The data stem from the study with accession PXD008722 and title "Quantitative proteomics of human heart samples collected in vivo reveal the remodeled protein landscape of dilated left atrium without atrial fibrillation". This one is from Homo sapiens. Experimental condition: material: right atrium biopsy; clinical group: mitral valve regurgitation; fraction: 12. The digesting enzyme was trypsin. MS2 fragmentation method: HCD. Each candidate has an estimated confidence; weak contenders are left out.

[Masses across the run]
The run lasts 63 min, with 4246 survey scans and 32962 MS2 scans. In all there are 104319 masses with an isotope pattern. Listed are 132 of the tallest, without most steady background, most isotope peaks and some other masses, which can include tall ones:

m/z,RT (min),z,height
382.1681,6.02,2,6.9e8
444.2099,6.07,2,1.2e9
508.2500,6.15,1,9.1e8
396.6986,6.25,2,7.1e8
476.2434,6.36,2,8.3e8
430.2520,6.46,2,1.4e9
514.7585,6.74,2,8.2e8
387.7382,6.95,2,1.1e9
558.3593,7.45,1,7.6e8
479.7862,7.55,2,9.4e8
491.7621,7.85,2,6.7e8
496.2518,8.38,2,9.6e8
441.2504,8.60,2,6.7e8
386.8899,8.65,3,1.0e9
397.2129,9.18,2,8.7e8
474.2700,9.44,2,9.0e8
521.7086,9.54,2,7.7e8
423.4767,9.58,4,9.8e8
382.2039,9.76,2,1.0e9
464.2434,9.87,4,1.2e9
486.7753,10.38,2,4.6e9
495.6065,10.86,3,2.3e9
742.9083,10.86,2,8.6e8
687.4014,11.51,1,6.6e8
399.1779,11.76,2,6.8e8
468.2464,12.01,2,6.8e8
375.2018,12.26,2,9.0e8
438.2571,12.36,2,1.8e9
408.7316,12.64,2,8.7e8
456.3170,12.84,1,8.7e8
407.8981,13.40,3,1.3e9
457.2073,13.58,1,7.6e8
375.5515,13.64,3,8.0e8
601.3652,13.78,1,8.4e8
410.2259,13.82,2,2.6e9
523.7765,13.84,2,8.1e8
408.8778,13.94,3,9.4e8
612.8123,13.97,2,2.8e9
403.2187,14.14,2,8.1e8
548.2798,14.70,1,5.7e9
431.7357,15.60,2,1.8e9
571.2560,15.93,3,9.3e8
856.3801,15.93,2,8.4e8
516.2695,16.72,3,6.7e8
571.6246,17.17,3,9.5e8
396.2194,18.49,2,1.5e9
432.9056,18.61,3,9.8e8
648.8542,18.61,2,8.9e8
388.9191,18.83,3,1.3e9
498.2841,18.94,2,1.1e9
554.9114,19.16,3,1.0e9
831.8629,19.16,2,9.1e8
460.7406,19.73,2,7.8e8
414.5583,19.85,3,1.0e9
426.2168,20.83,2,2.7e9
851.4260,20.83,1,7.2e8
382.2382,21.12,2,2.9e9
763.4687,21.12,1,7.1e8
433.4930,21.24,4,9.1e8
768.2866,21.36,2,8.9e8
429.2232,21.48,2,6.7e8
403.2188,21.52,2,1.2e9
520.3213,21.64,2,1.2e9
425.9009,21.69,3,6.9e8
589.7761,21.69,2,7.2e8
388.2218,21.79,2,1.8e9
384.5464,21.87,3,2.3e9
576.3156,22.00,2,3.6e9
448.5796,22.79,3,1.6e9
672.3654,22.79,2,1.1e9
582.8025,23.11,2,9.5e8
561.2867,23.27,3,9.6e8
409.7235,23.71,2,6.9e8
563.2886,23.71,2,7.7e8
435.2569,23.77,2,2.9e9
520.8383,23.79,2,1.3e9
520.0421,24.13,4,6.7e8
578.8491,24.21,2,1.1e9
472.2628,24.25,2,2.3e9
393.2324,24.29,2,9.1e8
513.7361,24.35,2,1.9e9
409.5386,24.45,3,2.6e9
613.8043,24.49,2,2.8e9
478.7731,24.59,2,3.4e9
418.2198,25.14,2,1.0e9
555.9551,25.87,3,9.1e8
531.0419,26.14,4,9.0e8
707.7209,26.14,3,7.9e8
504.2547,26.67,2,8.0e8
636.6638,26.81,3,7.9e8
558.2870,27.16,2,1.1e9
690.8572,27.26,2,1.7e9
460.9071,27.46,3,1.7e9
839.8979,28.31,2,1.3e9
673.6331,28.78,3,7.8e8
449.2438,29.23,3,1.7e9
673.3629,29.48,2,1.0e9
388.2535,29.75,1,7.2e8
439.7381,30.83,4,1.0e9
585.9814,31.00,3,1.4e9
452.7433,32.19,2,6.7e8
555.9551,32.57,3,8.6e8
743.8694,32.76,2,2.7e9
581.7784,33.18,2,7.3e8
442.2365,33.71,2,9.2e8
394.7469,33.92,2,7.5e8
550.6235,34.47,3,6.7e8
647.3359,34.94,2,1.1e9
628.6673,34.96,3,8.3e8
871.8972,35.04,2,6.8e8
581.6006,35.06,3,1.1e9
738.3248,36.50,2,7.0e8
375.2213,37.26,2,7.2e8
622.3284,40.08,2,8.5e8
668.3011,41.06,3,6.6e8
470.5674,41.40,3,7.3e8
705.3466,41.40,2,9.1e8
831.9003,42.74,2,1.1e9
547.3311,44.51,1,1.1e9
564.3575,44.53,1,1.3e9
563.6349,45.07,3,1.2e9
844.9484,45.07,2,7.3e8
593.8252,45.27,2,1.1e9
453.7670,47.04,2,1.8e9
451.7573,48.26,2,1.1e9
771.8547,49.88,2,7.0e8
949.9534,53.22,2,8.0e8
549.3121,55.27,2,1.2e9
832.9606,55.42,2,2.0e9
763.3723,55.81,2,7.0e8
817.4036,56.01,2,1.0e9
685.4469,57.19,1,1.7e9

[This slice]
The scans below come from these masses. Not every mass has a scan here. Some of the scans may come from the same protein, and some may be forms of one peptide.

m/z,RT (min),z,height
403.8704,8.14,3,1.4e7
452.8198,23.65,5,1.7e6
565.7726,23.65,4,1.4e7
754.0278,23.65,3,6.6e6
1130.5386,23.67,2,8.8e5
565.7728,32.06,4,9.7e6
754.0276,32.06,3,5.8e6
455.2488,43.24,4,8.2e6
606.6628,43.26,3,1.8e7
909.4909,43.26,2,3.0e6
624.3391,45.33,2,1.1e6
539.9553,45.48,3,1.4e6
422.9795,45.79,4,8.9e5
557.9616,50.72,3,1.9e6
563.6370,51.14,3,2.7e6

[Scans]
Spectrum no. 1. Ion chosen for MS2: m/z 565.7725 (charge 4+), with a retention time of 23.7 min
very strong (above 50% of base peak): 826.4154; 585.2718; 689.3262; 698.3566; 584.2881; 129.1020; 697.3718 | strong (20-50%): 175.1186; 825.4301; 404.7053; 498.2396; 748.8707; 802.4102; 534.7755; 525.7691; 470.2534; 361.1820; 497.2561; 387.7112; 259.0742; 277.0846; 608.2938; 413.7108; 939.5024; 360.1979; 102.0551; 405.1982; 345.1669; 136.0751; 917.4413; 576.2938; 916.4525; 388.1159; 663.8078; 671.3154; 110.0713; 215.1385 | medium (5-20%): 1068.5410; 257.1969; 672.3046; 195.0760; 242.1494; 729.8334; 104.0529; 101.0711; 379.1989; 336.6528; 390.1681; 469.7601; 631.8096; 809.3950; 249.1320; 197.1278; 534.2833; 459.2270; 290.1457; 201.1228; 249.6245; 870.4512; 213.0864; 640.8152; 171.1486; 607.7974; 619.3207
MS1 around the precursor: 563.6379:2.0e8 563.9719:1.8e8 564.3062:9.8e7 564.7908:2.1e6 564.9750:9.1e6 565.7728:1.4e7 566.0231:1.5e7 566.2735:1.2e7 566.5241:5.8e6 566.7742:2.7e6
Rank 1: KKMEGDLNEM(+15.99)EIQLSHAN(+0.98)R
Match confidence: 0.95
Competing matches: none found
Source protein: Myosin-6 (MYH6, P13533) (or a close relative)
Fragment ions: immonium Q at 101.0711, immonium E at 102.0551, immonium M at 104.0529, immonium H at 110.0713, b2²⁺ at 129.1020, y1 at 175.1186, int LS at 201.1228, int IQ at 242.1494, y4²⁺ at 249.6245, b2 at 257.1969, int EM(+15.99)-H2O at 259.0742, int EM(+15.99) at 277.0846, y2 at 290.1457, b6-NH3²⁺ at 336.6528, b6²⁺ at 345.1669, y3 at 361.1820, int M(+15.99)EI at 390.1681, y7-H2O²⁺ at 404.7053, y7-NH3²⁺ at 405.1982, y7²⁺ at 413.7108, y8²⁺ at 470.2534, y4 at 498.2396, y9-H2O²⁺ at 525.7691, y9²⁺ at 534.7755, y10-CH4SO²⁺ at 576.2938, y5 at 585.2718, y10²⁺ at 608.2938, y11-H2O²⁺ at 663.8078, b6-H2O at 671.3154, b6-NH3 at 672.3046, b6 at 689.3262, y6 at 698.3566, y12²⁺ at 729.8334, b7 at 802.4102, y7-NH3 at 809.3950, y7 at 826.4154, b8 at 916.4525, y8 at 939.5024, y9 at 1068.5410

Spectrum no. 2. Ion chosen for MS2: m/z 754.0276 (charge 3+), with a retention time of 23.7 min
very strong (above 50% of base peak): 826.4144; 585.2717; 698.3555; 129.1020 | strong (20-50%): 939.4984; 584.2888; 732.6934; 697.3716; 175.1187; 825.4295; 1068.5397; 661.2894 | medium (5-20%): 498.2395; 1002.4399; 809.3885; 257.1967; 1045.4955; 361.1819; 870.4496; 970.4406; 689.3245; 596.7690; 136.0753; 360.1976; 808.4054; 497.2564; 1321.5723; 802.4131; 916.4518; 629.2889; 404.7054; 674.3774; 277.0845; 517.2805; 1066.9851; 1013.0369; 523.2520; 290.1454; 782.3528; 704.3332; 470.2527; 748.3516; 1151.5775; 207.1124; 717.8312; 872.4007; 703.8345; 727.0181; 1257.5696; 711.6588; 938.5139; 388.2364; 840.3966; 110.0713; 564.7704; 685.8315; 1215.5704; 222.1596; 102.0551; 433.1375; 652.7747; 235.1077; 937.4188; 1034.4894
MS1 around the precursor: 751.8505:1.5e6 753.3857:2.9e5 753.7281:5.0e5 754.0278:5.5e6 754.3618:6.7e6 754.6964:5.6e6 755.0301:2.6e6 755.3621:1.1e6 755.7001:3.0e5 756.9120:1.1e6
Same neutral mass as scan 1, at another charge and at about the same time. Shared peaks include that scan's y3, y4, y5, y6, y7, y8, y8²⁺ and y9.
Rank 1: KKMEGDLNEM(+15.99)EIQLSHAN(+0.98)R
Match confidence: 0.80
Competing matches: KKMEGDLNEM(+15.99)EIQ(+0.98)LSHANR [0.20]
Source protein: Myosin-6 (MYH6, P13533) (or a close relative)
Fragment ions under the best match: immonium E at 102.0551, immonium H at 110.0713, b2²⁺ at 129.1020, y1 at 175.1187, b2 at 257.1967, int EM(+15.99) at 277.0845, y2 at 290.1454, y3 at 361.1819, b3 at 388.2364, y7-H2O²⁺ at 404.7054, int MEGD at 433.1375, y8²⁺ at 470.2527, y4 at 498.2395, b4 at 517.2805, b9²⁺ at 523.2520, y5 at 585.2717, b10²⁺ at 596.7690, b11-NH3²⁺ at 652.7747, b11²⁺ at 661.2894, b6 at 689.3245, y6 at 698.3555, b12²⁺ at 717.8312, prec-CH4SO³⁺ at 732.6934, prec-NH3³⁺ at 748.3516, b7 at 802.4131, y7-H2O at 808.4054, y7-NH3 at 809.3885, y7 at 826.4144, y15-CH4SO²⁺ at 840.3966, y15²⁺ at 872.4007, b8 at 916.4518, y8 at 939.4984, y17-CH4SO²⁺ at 970.4406, y17²⁺ at 1002.4399, b9 at 1045.4955, y9 at 1068.5397, y10-CH4SO at 1151.5775, y10 at 1215.5704, b11-CH4SO at 1257.5696, b11 at 1321.5723

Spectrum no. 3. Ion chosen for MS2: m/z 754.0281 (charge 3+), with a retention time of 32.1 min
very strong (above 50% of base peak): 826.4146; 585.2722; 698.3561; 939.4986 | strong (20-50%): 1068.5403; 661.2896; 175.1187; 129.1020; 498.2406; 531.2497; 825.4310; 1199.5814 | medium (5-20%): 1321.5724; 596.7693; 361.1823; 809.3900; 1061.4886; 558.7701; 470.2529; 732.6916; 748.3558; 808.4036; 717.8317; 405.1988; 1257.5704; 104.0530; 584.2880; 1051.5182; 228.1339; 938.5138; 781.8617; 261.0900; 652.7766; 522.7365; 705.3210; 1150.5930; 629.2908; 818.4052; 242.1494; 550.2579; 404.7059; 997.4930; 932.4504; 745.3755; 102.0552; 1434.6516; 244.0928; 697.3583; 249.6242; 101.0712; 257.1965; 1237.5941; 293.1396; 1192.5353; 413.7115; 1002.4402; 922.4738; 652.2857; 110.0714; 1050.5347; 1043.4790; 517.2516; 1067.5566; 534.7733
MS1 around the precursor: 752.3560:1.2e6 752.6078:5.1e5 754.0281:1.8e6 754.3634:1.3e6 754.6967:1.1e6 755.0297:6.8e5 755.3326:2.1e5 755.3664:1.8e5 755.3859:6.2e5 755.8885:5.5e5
The same neutral mass as scan 1, at another charge, but 8 min later. A modification may sit on another residue here, which would move the fragments between the two sites. Shared peaks include scan 1's y5, y6, y7, y7²⁺, y8, y8²⁺, y9 and y9²⁺.
Rank 1: KKM(+15.99)EGDLNEMEIQLSHAN(+0.98)R
Match confidence: 0.98
Competing matches: none found
Source protein: Myosin-6 (MYH6, P13533) (or a close relative)
Fragment ions: immonium Q at 101.0712, immonium E at 102.0552, immonium M at 104.0530, immonium H at 110.0714, b2²⁺ at 129.1020, y1 at 175.1187, int LN at 228.1339, int IQ at 242.1494, int NE at 244.0928, y4²⁺ at 249.6242, b2 at 257.1965, int EM at 261.0900, y5²⁺ at 293.1396, y3 at 361.1823, y7-H2O²⁺ at 404.7059, y7-NH3²⁺ at 405.1988, y7²⁺ at 413.7115, y8²⁺ at 470.2529, y4 at 498.2406, b9-NH3²⁺ at 522.7365, b9²⁺ at 531.2497, y9²⁺ at 534.7733, y5 at 585.2722, b10²⁺ at 596.7693, b11-H2O²⁺ at 652.2857, b11-NH3²⁺ at 652.7766, b11²⁺ at 661.2896, y6 at 698.3561, b6 at 705.3210, b12²⁺ at 717.8317, prec-CH4SO³⁺ at 732.6916, prec-NH3³⁺ at 748.3558, b13²⁺ at 781.8617, y7-H2O at 808.4036, y7-NH3 at 809.3900, b7 at 818.4052, y7 at 826.4146, y8-NH3 at 922.4738, b8 at 932.4504, y8 at 939.4986, b9-CH4SO at 997.4930, y17²⁺ at 1002.4402, b18²⁺ at 1043.4790, y9-H2O at 1050.5347, y9-NH3 at 1051.5182, b9 at 1061.4886, y9 at 1068.5403, b10 at 1192.5353, y10 at 1199.5814, b11-CH4SO at 1257.5704, b11 at 1321.5724, b12 at 1434.6516

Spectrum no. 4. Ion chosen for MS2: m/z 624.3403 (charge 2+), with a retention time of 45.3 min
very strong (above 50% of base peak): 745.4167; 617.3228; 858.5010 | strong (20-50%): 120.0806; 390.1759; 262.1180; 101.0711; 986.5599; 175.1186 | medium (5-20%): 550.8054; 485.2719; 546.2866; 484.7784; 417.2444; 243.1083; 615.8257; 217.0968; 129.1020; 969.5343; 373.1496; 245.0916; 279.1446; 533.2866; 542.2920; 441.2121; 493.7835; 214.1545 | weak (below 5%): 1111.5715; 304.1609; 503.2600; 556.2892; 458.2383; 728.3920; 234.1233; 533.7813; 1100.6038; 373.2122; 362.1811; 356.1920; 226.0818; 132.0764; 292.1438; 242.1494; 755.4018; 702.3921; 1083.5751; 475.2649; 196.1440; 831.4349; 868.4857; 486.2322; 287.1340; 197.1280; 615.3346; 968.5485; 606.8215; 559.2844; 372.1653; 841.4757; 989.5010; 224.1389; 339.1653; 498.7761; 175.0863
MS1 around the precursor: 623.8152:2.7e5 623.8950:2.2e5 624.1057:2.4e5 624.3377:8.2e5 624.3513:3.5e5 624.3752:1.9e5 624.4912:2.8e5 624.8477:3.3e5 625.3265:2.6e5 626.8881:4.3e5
Rank 1: FNQIKAEIER
Match confidence: 0.99
Competing matches: none found
Source protein: Myosin-6 (MYH6, P13533) (or a close relative)
Fragment ions: immonium Q at 101.0711, immonium F at 120.0806, y1 at 175.1186, int QI-CO at 214.1545, a2 at 234.1233, int QI at 242.1494, int NQ at 243.1083, b2-NH3 at 245.0916, b2 at 262.1180, y2-NH3 at 287.1340, y2 at 304.1609, int NQI at 356.1920, a3 at 362.1811, b3-H2O at 372.1653, b3-NH3 at 373.1496, y6²⁺ at 373.2122, b3 at 390.1759, y3 at 417.2444, a4 at 475.2649, y8-H2O²⁺ at 484.7784, y8-NH3²⁺ at 485.2719, b4-NH3 at 486.2322, y8²⁺ at 493.7835, b4 at 503.2600, y9-NH3²⁺ at 542.2920, y4 at 546.2866, y9²⁺ at 550.8054, prec-H2O²⁺ at 615.3346, prec-NH3²⁺ at 615.8257, y5 at 617.3228, b6 at 702.3921, y6-NH3 at 728.3920, y6 at 745.4167, b7 at 831.4349, y7-NH3 at 841.4757, y7 at 858.5010, y8-H2O at 968.5485, y8-NH3 at 969.5343, y8 at 986.5599, y9-NH3 at 1083.5751, y9 at 1100.6038

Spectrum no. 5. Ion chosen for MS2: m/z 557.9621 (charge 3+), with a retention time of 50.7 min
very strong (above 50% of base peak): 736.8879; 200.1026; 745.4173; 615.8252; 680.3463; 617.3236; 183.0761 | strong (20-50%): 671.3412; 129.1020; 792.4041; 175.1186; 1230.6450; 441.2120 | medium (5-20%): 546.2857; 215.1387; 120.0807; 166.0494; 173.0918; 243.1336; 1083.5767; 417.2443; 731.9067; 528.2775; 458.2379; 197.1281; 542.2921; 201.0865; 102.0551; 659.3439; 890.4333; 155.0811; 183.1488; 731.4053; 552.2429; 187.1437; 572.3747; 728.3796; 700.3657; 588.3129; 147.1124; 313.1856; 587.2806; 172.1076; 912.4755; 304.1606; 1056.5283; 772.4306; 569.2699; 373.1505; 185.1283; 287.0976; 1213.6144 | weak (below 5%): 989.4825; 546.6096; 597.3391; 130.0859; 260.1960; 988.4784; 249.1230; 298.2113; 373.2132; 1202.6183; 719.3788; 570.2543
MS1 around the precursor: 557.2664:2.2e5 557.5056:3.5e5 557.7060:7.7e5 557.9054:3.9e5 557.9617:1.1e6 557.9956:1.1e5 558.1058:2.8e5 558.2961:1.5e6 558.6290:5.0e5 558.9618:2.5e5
Compared with scan 4, this peptide measures about 424.20 Da heavier. Shared peaks include that scan's y1, y2, y3, y4, y5, y6 and y6²⁺.
Rank 1: AQLEFN(-17.03)QIKAEIER
Match confidence: 0.60
Competing matches: AQLEFNQ(-17.03)IKAEIER [0.15]
Source protein: Myosin-6 (MYH6, P13533) (or a close relative), if the peptide is right
Fragment ions under the best match: immonium E at 102.0551, immonium F at 120.0807, a2 at 172.1076, int AE-CO at 173.0918, y1 at 175.1186, b2-NH3 at 183.0761, b2 at 200.1026, int AE at 201.0865, int LE-CO at 215.1387, int LE at 243.1336, y2 at 304.1606, b3 at 313.1856, int FN(-17.03)Q at 373.1505, y6²⁺ at 373.2132, y3 at 417.2443, b9²⁺ at 528.2775, y9²⁺ at 542.2921, y4 at 546.2857, y10²⁺ at 615.8252, y5 at 617.3236, y11-H2O²⁺ at 671.3412, y11²⁺ at 680.3463, y12²⁺ at 736.8879, y6 at 745.4173, y13-NH3²⁺ at 792.4041, y9 at 1083.5767, y10-NH3 at 1213.6144, y10 at 1230.6450

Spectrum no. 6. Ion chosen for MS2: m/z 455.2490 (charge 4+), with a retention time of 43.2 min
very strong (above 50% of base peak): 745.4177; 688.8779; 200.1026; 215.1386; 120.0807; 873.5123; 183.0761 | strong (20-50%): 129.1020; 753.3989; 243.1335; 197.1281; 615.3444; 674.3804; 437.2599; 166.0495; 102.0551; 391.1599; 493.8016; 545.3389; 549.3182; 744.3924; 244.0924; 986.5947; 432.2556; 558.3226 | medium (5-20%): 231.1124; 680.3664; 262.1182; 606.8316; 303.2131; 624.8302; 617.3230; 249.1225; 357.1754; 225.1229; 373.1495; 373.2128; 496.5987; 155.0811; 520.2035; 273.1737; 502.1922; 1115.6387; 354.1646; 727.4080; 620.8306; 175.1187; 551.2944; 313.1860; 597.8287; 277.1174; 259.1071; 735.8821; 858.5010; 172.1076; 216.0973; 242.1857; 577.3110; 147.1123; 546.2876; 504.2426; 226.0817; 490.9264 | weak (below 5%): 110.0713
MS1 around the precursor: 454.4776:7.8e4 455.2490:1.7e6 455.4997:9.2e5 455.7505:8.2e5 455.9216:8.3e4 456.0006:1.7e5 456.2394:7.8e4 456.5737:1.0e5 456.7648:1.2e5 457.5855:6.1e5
Rank 1: AQLEFNQ(+0.98)IKAEIERK
Match confidence: 0.95
Competing matches: none found
Source protein: Myosin-6 (MYH6, P13533) (or a close relative)
Fragment ions: immonium E at 102.0551, immonium F at 120.0807, y1-H2O at 129.1020, y1 at 147.1123, a2 at 172.1076, b2-NH3 at 183.0761, b2 at 200.1026, int LE-CO at 215.1386, int NQ(+0.98)-CO at 216.0973, int LE-H2O at 225.1229, int IK at 242.1857, int LE at 243.1335, int NQ(+0.98) at 244.0924, int EF-CO at 249.1225, int EF-H2O at 259.1071, int FN at 262.1182, y4²⁺ at 273.1737, int EF at 277.1174, y2 at 303.2131, b3 at 313.1860, int NQ(+0.98)I at 357.1754, int EFN-H2O at 373.1495, y6²⁺ at 373.2128, int EFN at 391.1599, y3 at 432.2556, y7²⁺ at 437.2599, y8²⁺ at 493.8016, int LEFN at 504.2426, int EFNQ(+0.98) at 520.2035, y4 at 545.3389, y9-H2O²⁺ at 549.3182, y9²⁺ at 558.3226, y10-NH3²⁺ at 606.8316, y10²⁺ at 615.3444, y5 at 674.3804, y11-NH3²⁺ at 680.3664, y11²⁺ at 688.8779, y6-H2O at 727.4080, y12-H2O²⁺ at 744.3924, y6 at 745.4177, y12²⁺ at 753.3989, y7 at 873.5123, y8 at 986.5947, y9 at 1115.6387

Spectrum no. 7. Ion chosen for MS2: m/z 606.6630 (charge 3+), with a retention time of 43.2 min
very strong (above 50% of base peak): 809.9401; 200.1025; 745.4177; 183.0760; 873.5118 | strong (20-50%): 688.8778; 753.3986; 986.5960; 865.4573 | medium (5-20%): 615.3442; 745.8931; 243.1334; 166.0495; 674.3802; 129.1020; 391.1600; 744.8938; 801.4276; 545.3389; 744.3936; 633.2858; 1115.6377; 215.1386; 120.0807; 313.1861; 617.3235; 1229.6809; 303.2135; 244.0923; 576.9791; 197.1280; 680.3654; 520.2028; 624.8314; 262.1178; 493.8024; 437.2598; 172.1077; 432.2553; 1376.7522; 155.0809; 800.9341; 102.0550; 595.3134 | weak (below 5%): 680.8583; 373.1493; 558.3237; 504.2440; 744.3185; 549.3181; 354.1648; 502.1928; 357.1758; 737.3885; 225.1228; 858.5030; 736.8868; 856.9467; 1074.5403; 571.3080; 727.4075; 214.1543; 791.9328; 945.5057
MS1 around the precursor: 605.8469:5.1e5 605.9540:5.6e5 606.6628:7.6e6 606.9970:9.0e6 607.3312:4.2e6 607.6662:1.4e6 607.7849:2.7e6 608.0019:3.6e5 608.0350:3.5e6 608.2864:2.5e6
The same neutral mass as scan 6, at another charge and at about the same time. Recurring here: that scan's y7²⁺, y8, y8²⁺, y9, y9²⁺, y10²⁺, y11²⁺ and y12²⁺.
Rank 1: AQLEFNQ(+0.98)IKAEIERK
Match confidence: 0.99
Competing matches: none found
Source protein: Myosin-6 (MYH6, P13533) (or a close relative)
Fragment ions: immonium E at 102.0550, immonium F at 120.0807, y1-H2O at 129.1020, a2 at 172.1077, b2-NH3 at 183.0760, b2 at 200.1025, int LE-CO at 215.1386, int LE-H2O at 225.1228, int LE at 243.1334, int NQ(+0.98) at 244.0923, int FN at 262.1178, y2 at 303.2135, b3 at 313.1861, int NQ(+0.98)I at 357.1758, int EFN-H2O at 373.1493, int EFN at 391.1600, y3 at 432.2553, y7²⁺ at 437.2598, y8²⁺ at 493.8024, int LEFN at 504.2440, int EFNQ(+0.98) at 520.2028, y4 at 545.3389, y9-H2O²⁺ at 549.3181, y9²⁺ at 558.3237, y10²⁺ at 615.3442, y5 at 674.3802, y11-NH3²⁺ at 680.3654, y11²⁺ at 688.8778, y6-H2O at 727.4075, y12-H2O²⁺ at 744.3936, y12-H2O²⁺ isotope at 744.8938, y6 at 745.4177, y12²⁺ at 753.3986, y13-H2O²⁺ at 800.9341, y13-NH3²⁺ at 801.4276, y13²⁺ at 809.9401, y14-NH3²⁺ at 865.4573, y7 at 873.5118, y8 at 986.5960, y9 at 1115.6377, y10 at 1229.6809, y11 at 1376.7522

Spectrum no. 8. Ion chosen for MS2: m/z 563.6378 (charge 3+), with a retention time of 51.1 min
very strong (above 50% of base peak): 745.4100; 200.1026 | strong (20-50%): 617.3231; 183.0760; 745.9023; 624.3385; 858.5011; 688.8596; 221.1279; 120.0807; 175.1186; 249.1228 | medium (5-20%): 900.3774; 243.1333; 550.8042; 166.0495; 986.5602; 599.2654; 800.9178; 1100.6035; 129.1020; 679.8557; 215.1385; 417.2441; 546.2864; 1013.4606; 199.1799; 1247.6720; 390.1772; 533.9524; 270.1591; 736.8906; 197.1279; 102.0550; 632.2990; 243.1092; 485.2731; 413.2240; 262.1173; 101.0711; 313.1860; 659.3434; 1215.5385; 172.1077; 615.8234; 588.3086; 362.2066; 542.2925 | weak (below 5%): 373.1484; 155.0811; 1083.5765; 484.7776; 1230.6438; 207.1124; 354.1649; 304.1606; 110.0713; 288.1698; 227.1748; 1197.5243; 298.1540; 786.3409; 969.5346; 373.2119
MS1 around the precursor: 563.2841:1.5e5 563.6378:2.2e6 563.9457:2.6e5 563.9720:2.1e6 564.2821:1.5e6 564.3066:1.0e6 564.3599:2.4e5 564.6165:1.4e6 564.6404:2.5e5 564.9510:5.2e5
Against scan 4, the neutral mass is about 441.23 Da heavier. Recurring here: scan 4's y3, y4, y5, y6²⁺, y7, y8, y9 and y9²⁺.
Rank 1: AQLEFNQIKAEIER
Match confidence: 0.99
Competing matches: none found
Source protein: Myosin-6 (MYH6, P13533) (or a close relative)
Fragment ions: immonium Q at 101.0711, immonium E at 102.0550, immonium F at 120.0807, a2 at 172.1077, y1 at 175.1186, b2-NH3 at 183.0760, b2 at 200.1026, int LE-CO at 215.1385, int NQ at 243.1092, int LE at 243.1333, int FN at 262.1173, y2 at 304.1606, b3 at 313.1860, y6²⁺ at 373.2119, int FNQ at 390.1772, y3 at 417.2441, y8-H2O²⁺ at 484.7776, y8-NH3²⁺ at 485.2731, y9-NH3²⁺ at 542.2925, y4 at 546.2864, y9²⁺ at 550.8042, y10-NH3²⁺ at 615.8234, y5 at 617.3231, y10²⁺ at 624.3385, y11-H2O²⁺ at 679.8557, y11²⁺ at 688.8596, y12-NH3²⁺ at 736.8906, y13-NH3²⁺ at 800.9178, y7 at 858.5011, y8-NH3 at 969.5346, y8 at 986.5602, y9-NH3 at 1083.5765, y9 at 1100.6035, y10-NH3 at 1230.6438, y10 at 1247.6720

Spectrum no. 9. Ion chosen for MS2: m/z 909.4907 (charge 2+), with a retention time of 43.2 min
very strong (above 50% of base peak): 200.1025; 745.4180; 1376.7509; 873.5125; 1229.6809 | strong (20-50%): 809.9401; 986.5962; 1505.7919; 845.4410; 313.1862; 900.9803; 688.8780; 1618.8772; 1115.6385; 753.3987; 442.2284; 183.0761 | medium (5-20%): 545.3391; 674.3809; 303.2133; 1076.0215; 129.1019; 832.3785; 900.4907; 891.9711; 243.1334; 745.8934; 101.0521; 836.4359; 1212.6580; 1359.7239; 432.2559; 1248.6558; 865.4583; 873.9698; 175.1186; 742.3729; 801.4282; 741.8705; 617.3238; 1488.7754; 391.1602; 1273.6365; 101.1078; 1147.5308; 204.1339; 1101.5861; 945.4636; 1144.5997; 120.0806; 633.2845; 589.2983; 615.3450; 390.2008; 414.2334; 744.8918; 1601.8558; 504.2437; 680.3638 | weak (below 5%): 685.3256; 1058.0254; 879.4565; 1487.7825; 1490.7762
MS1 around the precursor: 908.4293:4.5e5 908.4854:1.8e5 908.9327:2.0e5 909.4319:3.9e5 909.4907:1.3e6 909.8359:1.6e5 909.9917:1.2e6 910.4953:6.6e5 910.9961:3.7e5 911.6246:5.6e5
The same neutral mass as scan 6, at another charge and at about the same time. The peaks in common include scan 6's y5, y6, y7, y8, y9, y10²⁺, y11²⁺ and y12²⁺.
Rank 1: AQLEFNQ(+0.98)IKAEIERK
Match confidence: 0.99
Competing matches: none found
Source protein: Myosin-6 (MYH6, P13533) (or a close relative)
Fragment ions: immonium K at 101.1078, immonium F at 120.0806, y1-H2O at 129.1019, b2-NH3 at 183.0761, b2 at 200.1025, int LE at 243.1334, y2 at 303.2133, b3 at 313.1862, int LEF at 390.2008, int EFN at 391.1602, a4 at 414.2334, y3 at 432.2559, b4 at 442.2284, int LEFN at 504.2437, y4 at 545.3391, b5 at 589.2983, y10²⁺ at 615.3450, y5 at 674.3809, y11-NH3²⁺ at 680.3638, b6-H2O at 685.3256, y11²⁺ at 688.8780, y12-NH3²⁺ at 744.8918, y6 at 745.4180, y12²⁺ at 753.3987, y13-NH3²⁺ at 801.4282, y13²⁺ at 809.9401, b7 at 832.3785, b14²⁺ at 836.4359, y14-NH3²⁺ at 865.4583, y7 at 873.5125, y14²⁺ at 873.9698, prec-H2O²⁺ at 900.4907, prec-NH3²⁺ at 900.9803, b8 at 945.4636, y8 at 986.5962, y9 at 1115.6385, b10 at 1144.5997, y10-NH3 at 1212.6580, y10 at 1229.6809, b11 at 1273.6365, y11-NH3 at 1359.7239, y11 at 1376.7509, y12-H2O at 1487.7825, y12-NH3 at 1488.7754, y12 at 1505.7919, y13-NH3 at 1601.8558, y13 at 1618.8772

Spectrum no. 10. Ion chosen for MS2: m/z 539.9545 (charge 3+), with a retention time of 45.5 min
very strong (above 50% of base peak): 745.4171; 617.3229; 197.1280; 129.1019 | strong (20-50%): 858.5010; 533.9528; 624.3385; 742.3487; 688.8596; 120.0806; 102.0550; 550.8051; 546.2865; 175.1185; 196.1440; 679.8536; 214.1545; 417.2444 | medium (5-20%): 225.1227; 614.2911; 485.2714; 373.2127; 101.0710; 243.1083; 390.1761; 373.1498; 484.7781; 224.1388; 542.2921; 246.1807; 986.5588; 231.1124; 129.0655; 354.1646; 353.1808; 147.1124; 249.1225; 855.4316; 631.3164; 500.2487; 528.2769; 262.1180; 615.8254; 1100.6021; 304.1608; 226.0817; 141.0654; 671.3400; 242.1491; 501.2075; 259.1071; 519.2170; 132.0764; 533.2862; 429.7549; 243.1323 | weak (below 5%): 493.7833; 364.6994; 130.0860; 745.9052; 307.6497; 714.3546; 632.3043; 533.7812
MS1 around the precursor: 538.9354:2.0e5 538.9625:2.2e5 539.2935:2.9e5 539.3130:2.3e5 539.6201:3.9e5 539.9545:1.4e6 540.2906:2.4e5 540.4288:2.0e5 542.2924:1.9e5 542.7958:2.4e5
Relative to scan 8, the neutral mass is about 71.05 Da lighter. Recurring here: scan 8's y5, y6²⁺, y7, y8, y9, y9²⁺, y10²⁺ and y11²⁺.
Rank 1: QLEFNQIKAEIER
Match confidence: 0.90
Competing matches: none found
Source protein: Myosin-6 (MYH6, P13533) (or a close relative)
Fragment ions: a1 at 101.0710, immonium E at 102.0550, immonium F at 120.0806, y1 at 175.1185, a2 at 214.1545, b2-H2O at 224.1388, b2-NH3 at 225.1227, b2 at 242.1491, int NQ at 243.1083, int LE at 243.1323, int FN at 262.1180, y2 at 304.1608, b3-H2O at 353.1808, b3-NH3 at 354.1646, y6-NH3²⁺ at 364.6994, y6²⁺ at 373.2127, int FNQ at 390.1761, y3 at 417.2444, y7²⁺ at 429.7549, y8-H2O²⁺ at 484.7781, y8-NH3²⁺ at 485.2714, y8²⁺ at 493.7833, b4-H2O at 500.2487, int EFNQ at 519.2170, y4-H2O at 528.2769, prec-H2O³⁺ at 533.9528, y9-NH3²⁺ at 542.2921, y4 at 546.2865, y9²⁺ at 550.8051, b5-H2O at 614.2911, y10-NH3²⁺ at 615.8254, y5 at 617.3229, y10²⁺ at 624.3385, b5 at 632.3043, y11-H2O²⁺ at 679.8536, y11²⁺ at 688.8596, b6-H2O at 742.3487, y6 at 745.4171, b7-H2O at 855.4316, y7 at 858.5010, y8 at 986.5588, y9 at 1100.6021

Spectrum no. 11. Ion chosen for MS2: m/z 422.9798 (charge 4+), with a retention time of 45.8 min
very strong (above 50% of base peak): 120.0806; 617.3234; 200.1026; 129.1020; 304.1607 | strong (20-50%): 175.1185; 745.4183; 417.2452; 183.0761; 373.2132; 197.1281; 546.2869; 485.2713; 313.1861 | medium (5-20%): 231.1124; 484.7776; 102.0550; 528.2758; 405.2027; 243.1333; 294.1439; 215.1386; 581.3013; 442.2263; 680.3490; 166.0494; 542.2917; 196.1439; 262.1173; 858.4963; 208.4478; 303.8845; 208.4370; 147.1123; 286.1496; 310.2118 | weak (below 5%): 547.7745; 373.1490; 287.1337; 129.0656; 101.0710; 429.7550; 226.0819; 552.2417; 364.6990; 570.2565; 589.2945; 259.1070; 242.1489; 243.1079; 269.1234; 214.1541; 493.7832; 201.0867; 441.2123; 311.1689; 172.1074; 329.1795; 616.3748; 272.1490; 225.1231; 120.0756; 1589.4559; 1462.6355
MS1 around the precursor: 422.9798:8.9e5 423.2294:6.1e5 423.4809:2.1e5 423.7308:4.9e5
The same neutral mass as scan 8, in a different charge state, but 5 min earlier. Recurring here: scan 8's b3, y1, y2, y3, y4, y5, y6²⁺ and y7.
Rank 1: AQLEFNQIKAEIER
Match confidence: 0.99
Competing matches: none found
Source protein: Myosin-6 (MYH6, P13533) (or a close relative)
Fragment ions: immonium Q at 101.0710, immonium E at 102.0550, immonium F at 120.0806, a2 at 172.1074, y1 at 175.1185, b2-NH3 at 183.0761, b2 at 200.1026, int AE at 201.0867, int QL-CO at 214.1541, int LE-CO at 215.1386, int LE-H2O at 225.1231, int QL at 242.1489, int NQ at 243.1079, int LE at 243.1333, int FN at 262.1173, y2-H2O at 286.1496, y2-NH3 at 287.1337, y2 at 304.1607, int KAE-H2O at 311.1689, b3 at 313.1861, int KAE at 329.1795, y6-NH3²⁺ at 364.6990, y6²⁺ at 373.2132, y3 at 417.2452, y7²⁺ at 429.7550, b4 at 442.2263, y8-H2O²⁺ at 484.7776, y8-NH3²⁺ at 485.2713, y8²⁺ at 493.7832, y4-H2O at 528.2758, y9-NH3²⁺ at 542.2917, y4 at 546.2869, b5 at 589.2945, y5 at 617.3234, y11-NH3²⁺ at 680.3490, y6 at 745.4183, y7 at 858.4963

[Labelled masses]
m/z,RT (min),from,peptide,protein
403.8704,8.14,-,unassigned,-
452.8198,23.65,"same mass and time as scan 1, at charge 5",KKMEGDLNEM(+15.99)EIQLSHAN(+0.98)R,MYH6 (or a close relative)
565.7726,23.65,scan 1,KKMEGDLNEM(+15.99)EIQLSHAN(+0.98)R,MYH6 (or a close relative)
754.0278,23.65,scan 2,KKMEGDLNEM(+15.99)EIQLSHAN(+0.98)R (site uncertain),MYH6 (or a close relative)
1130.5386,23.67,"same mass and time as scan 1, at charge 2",KKMEGDLNEM(+15.99)EIQLSHAN(+0.98)R,MYH6 (or a close relative)
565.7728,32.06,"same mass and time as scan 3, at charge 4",KKM(+15.99)EGDLNEMEIQLSHAN(+0.98)R,MYH6 (or a close relative)
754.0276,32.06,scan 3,KKM(+15.99)EGDLNEMEIQLSHAN(+0.98)R,MYH6 (or a close relative)
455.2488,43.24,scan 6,AQLEFNQ(+0.98)IKAEIERK,MYH6 (or a close relative)
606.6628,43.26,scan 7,AQLEFNQ(+0.98)IKAEIERK,MYH6 (or a close relative)
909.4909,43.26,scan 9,AQLEFNQ(+0.98)IKAEIERK,MYH6 (or a close relative)
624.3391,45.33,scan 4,FNQIKAEIER,MYH6 (or a close relative)
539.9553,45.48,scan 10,QLEFNQIKAEIER,MYH6 (or a close relative)
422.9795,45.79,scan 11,AQLEFNQIKAEIER,MYH6 (or a close relative)
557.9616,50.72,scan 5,AQLEFN(-17.03)QIKAEIER (uncertain),"MYH6 (or a close relative), if the peptide is right"
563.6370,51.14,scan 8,AQLEFNQIKAEIER,MYH6 (or a close relative)

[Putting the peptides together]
- Scans 1, 2, 3, 4, 6, 7, 8, 9, 10 and 11: 5 peptides of Myosin-6 (MYH6, P13533). These scans cover residues 1563-1577 and 1618-1636 of its 1939 residues. Each could also come from a close relative. Scan 5 may belong here too.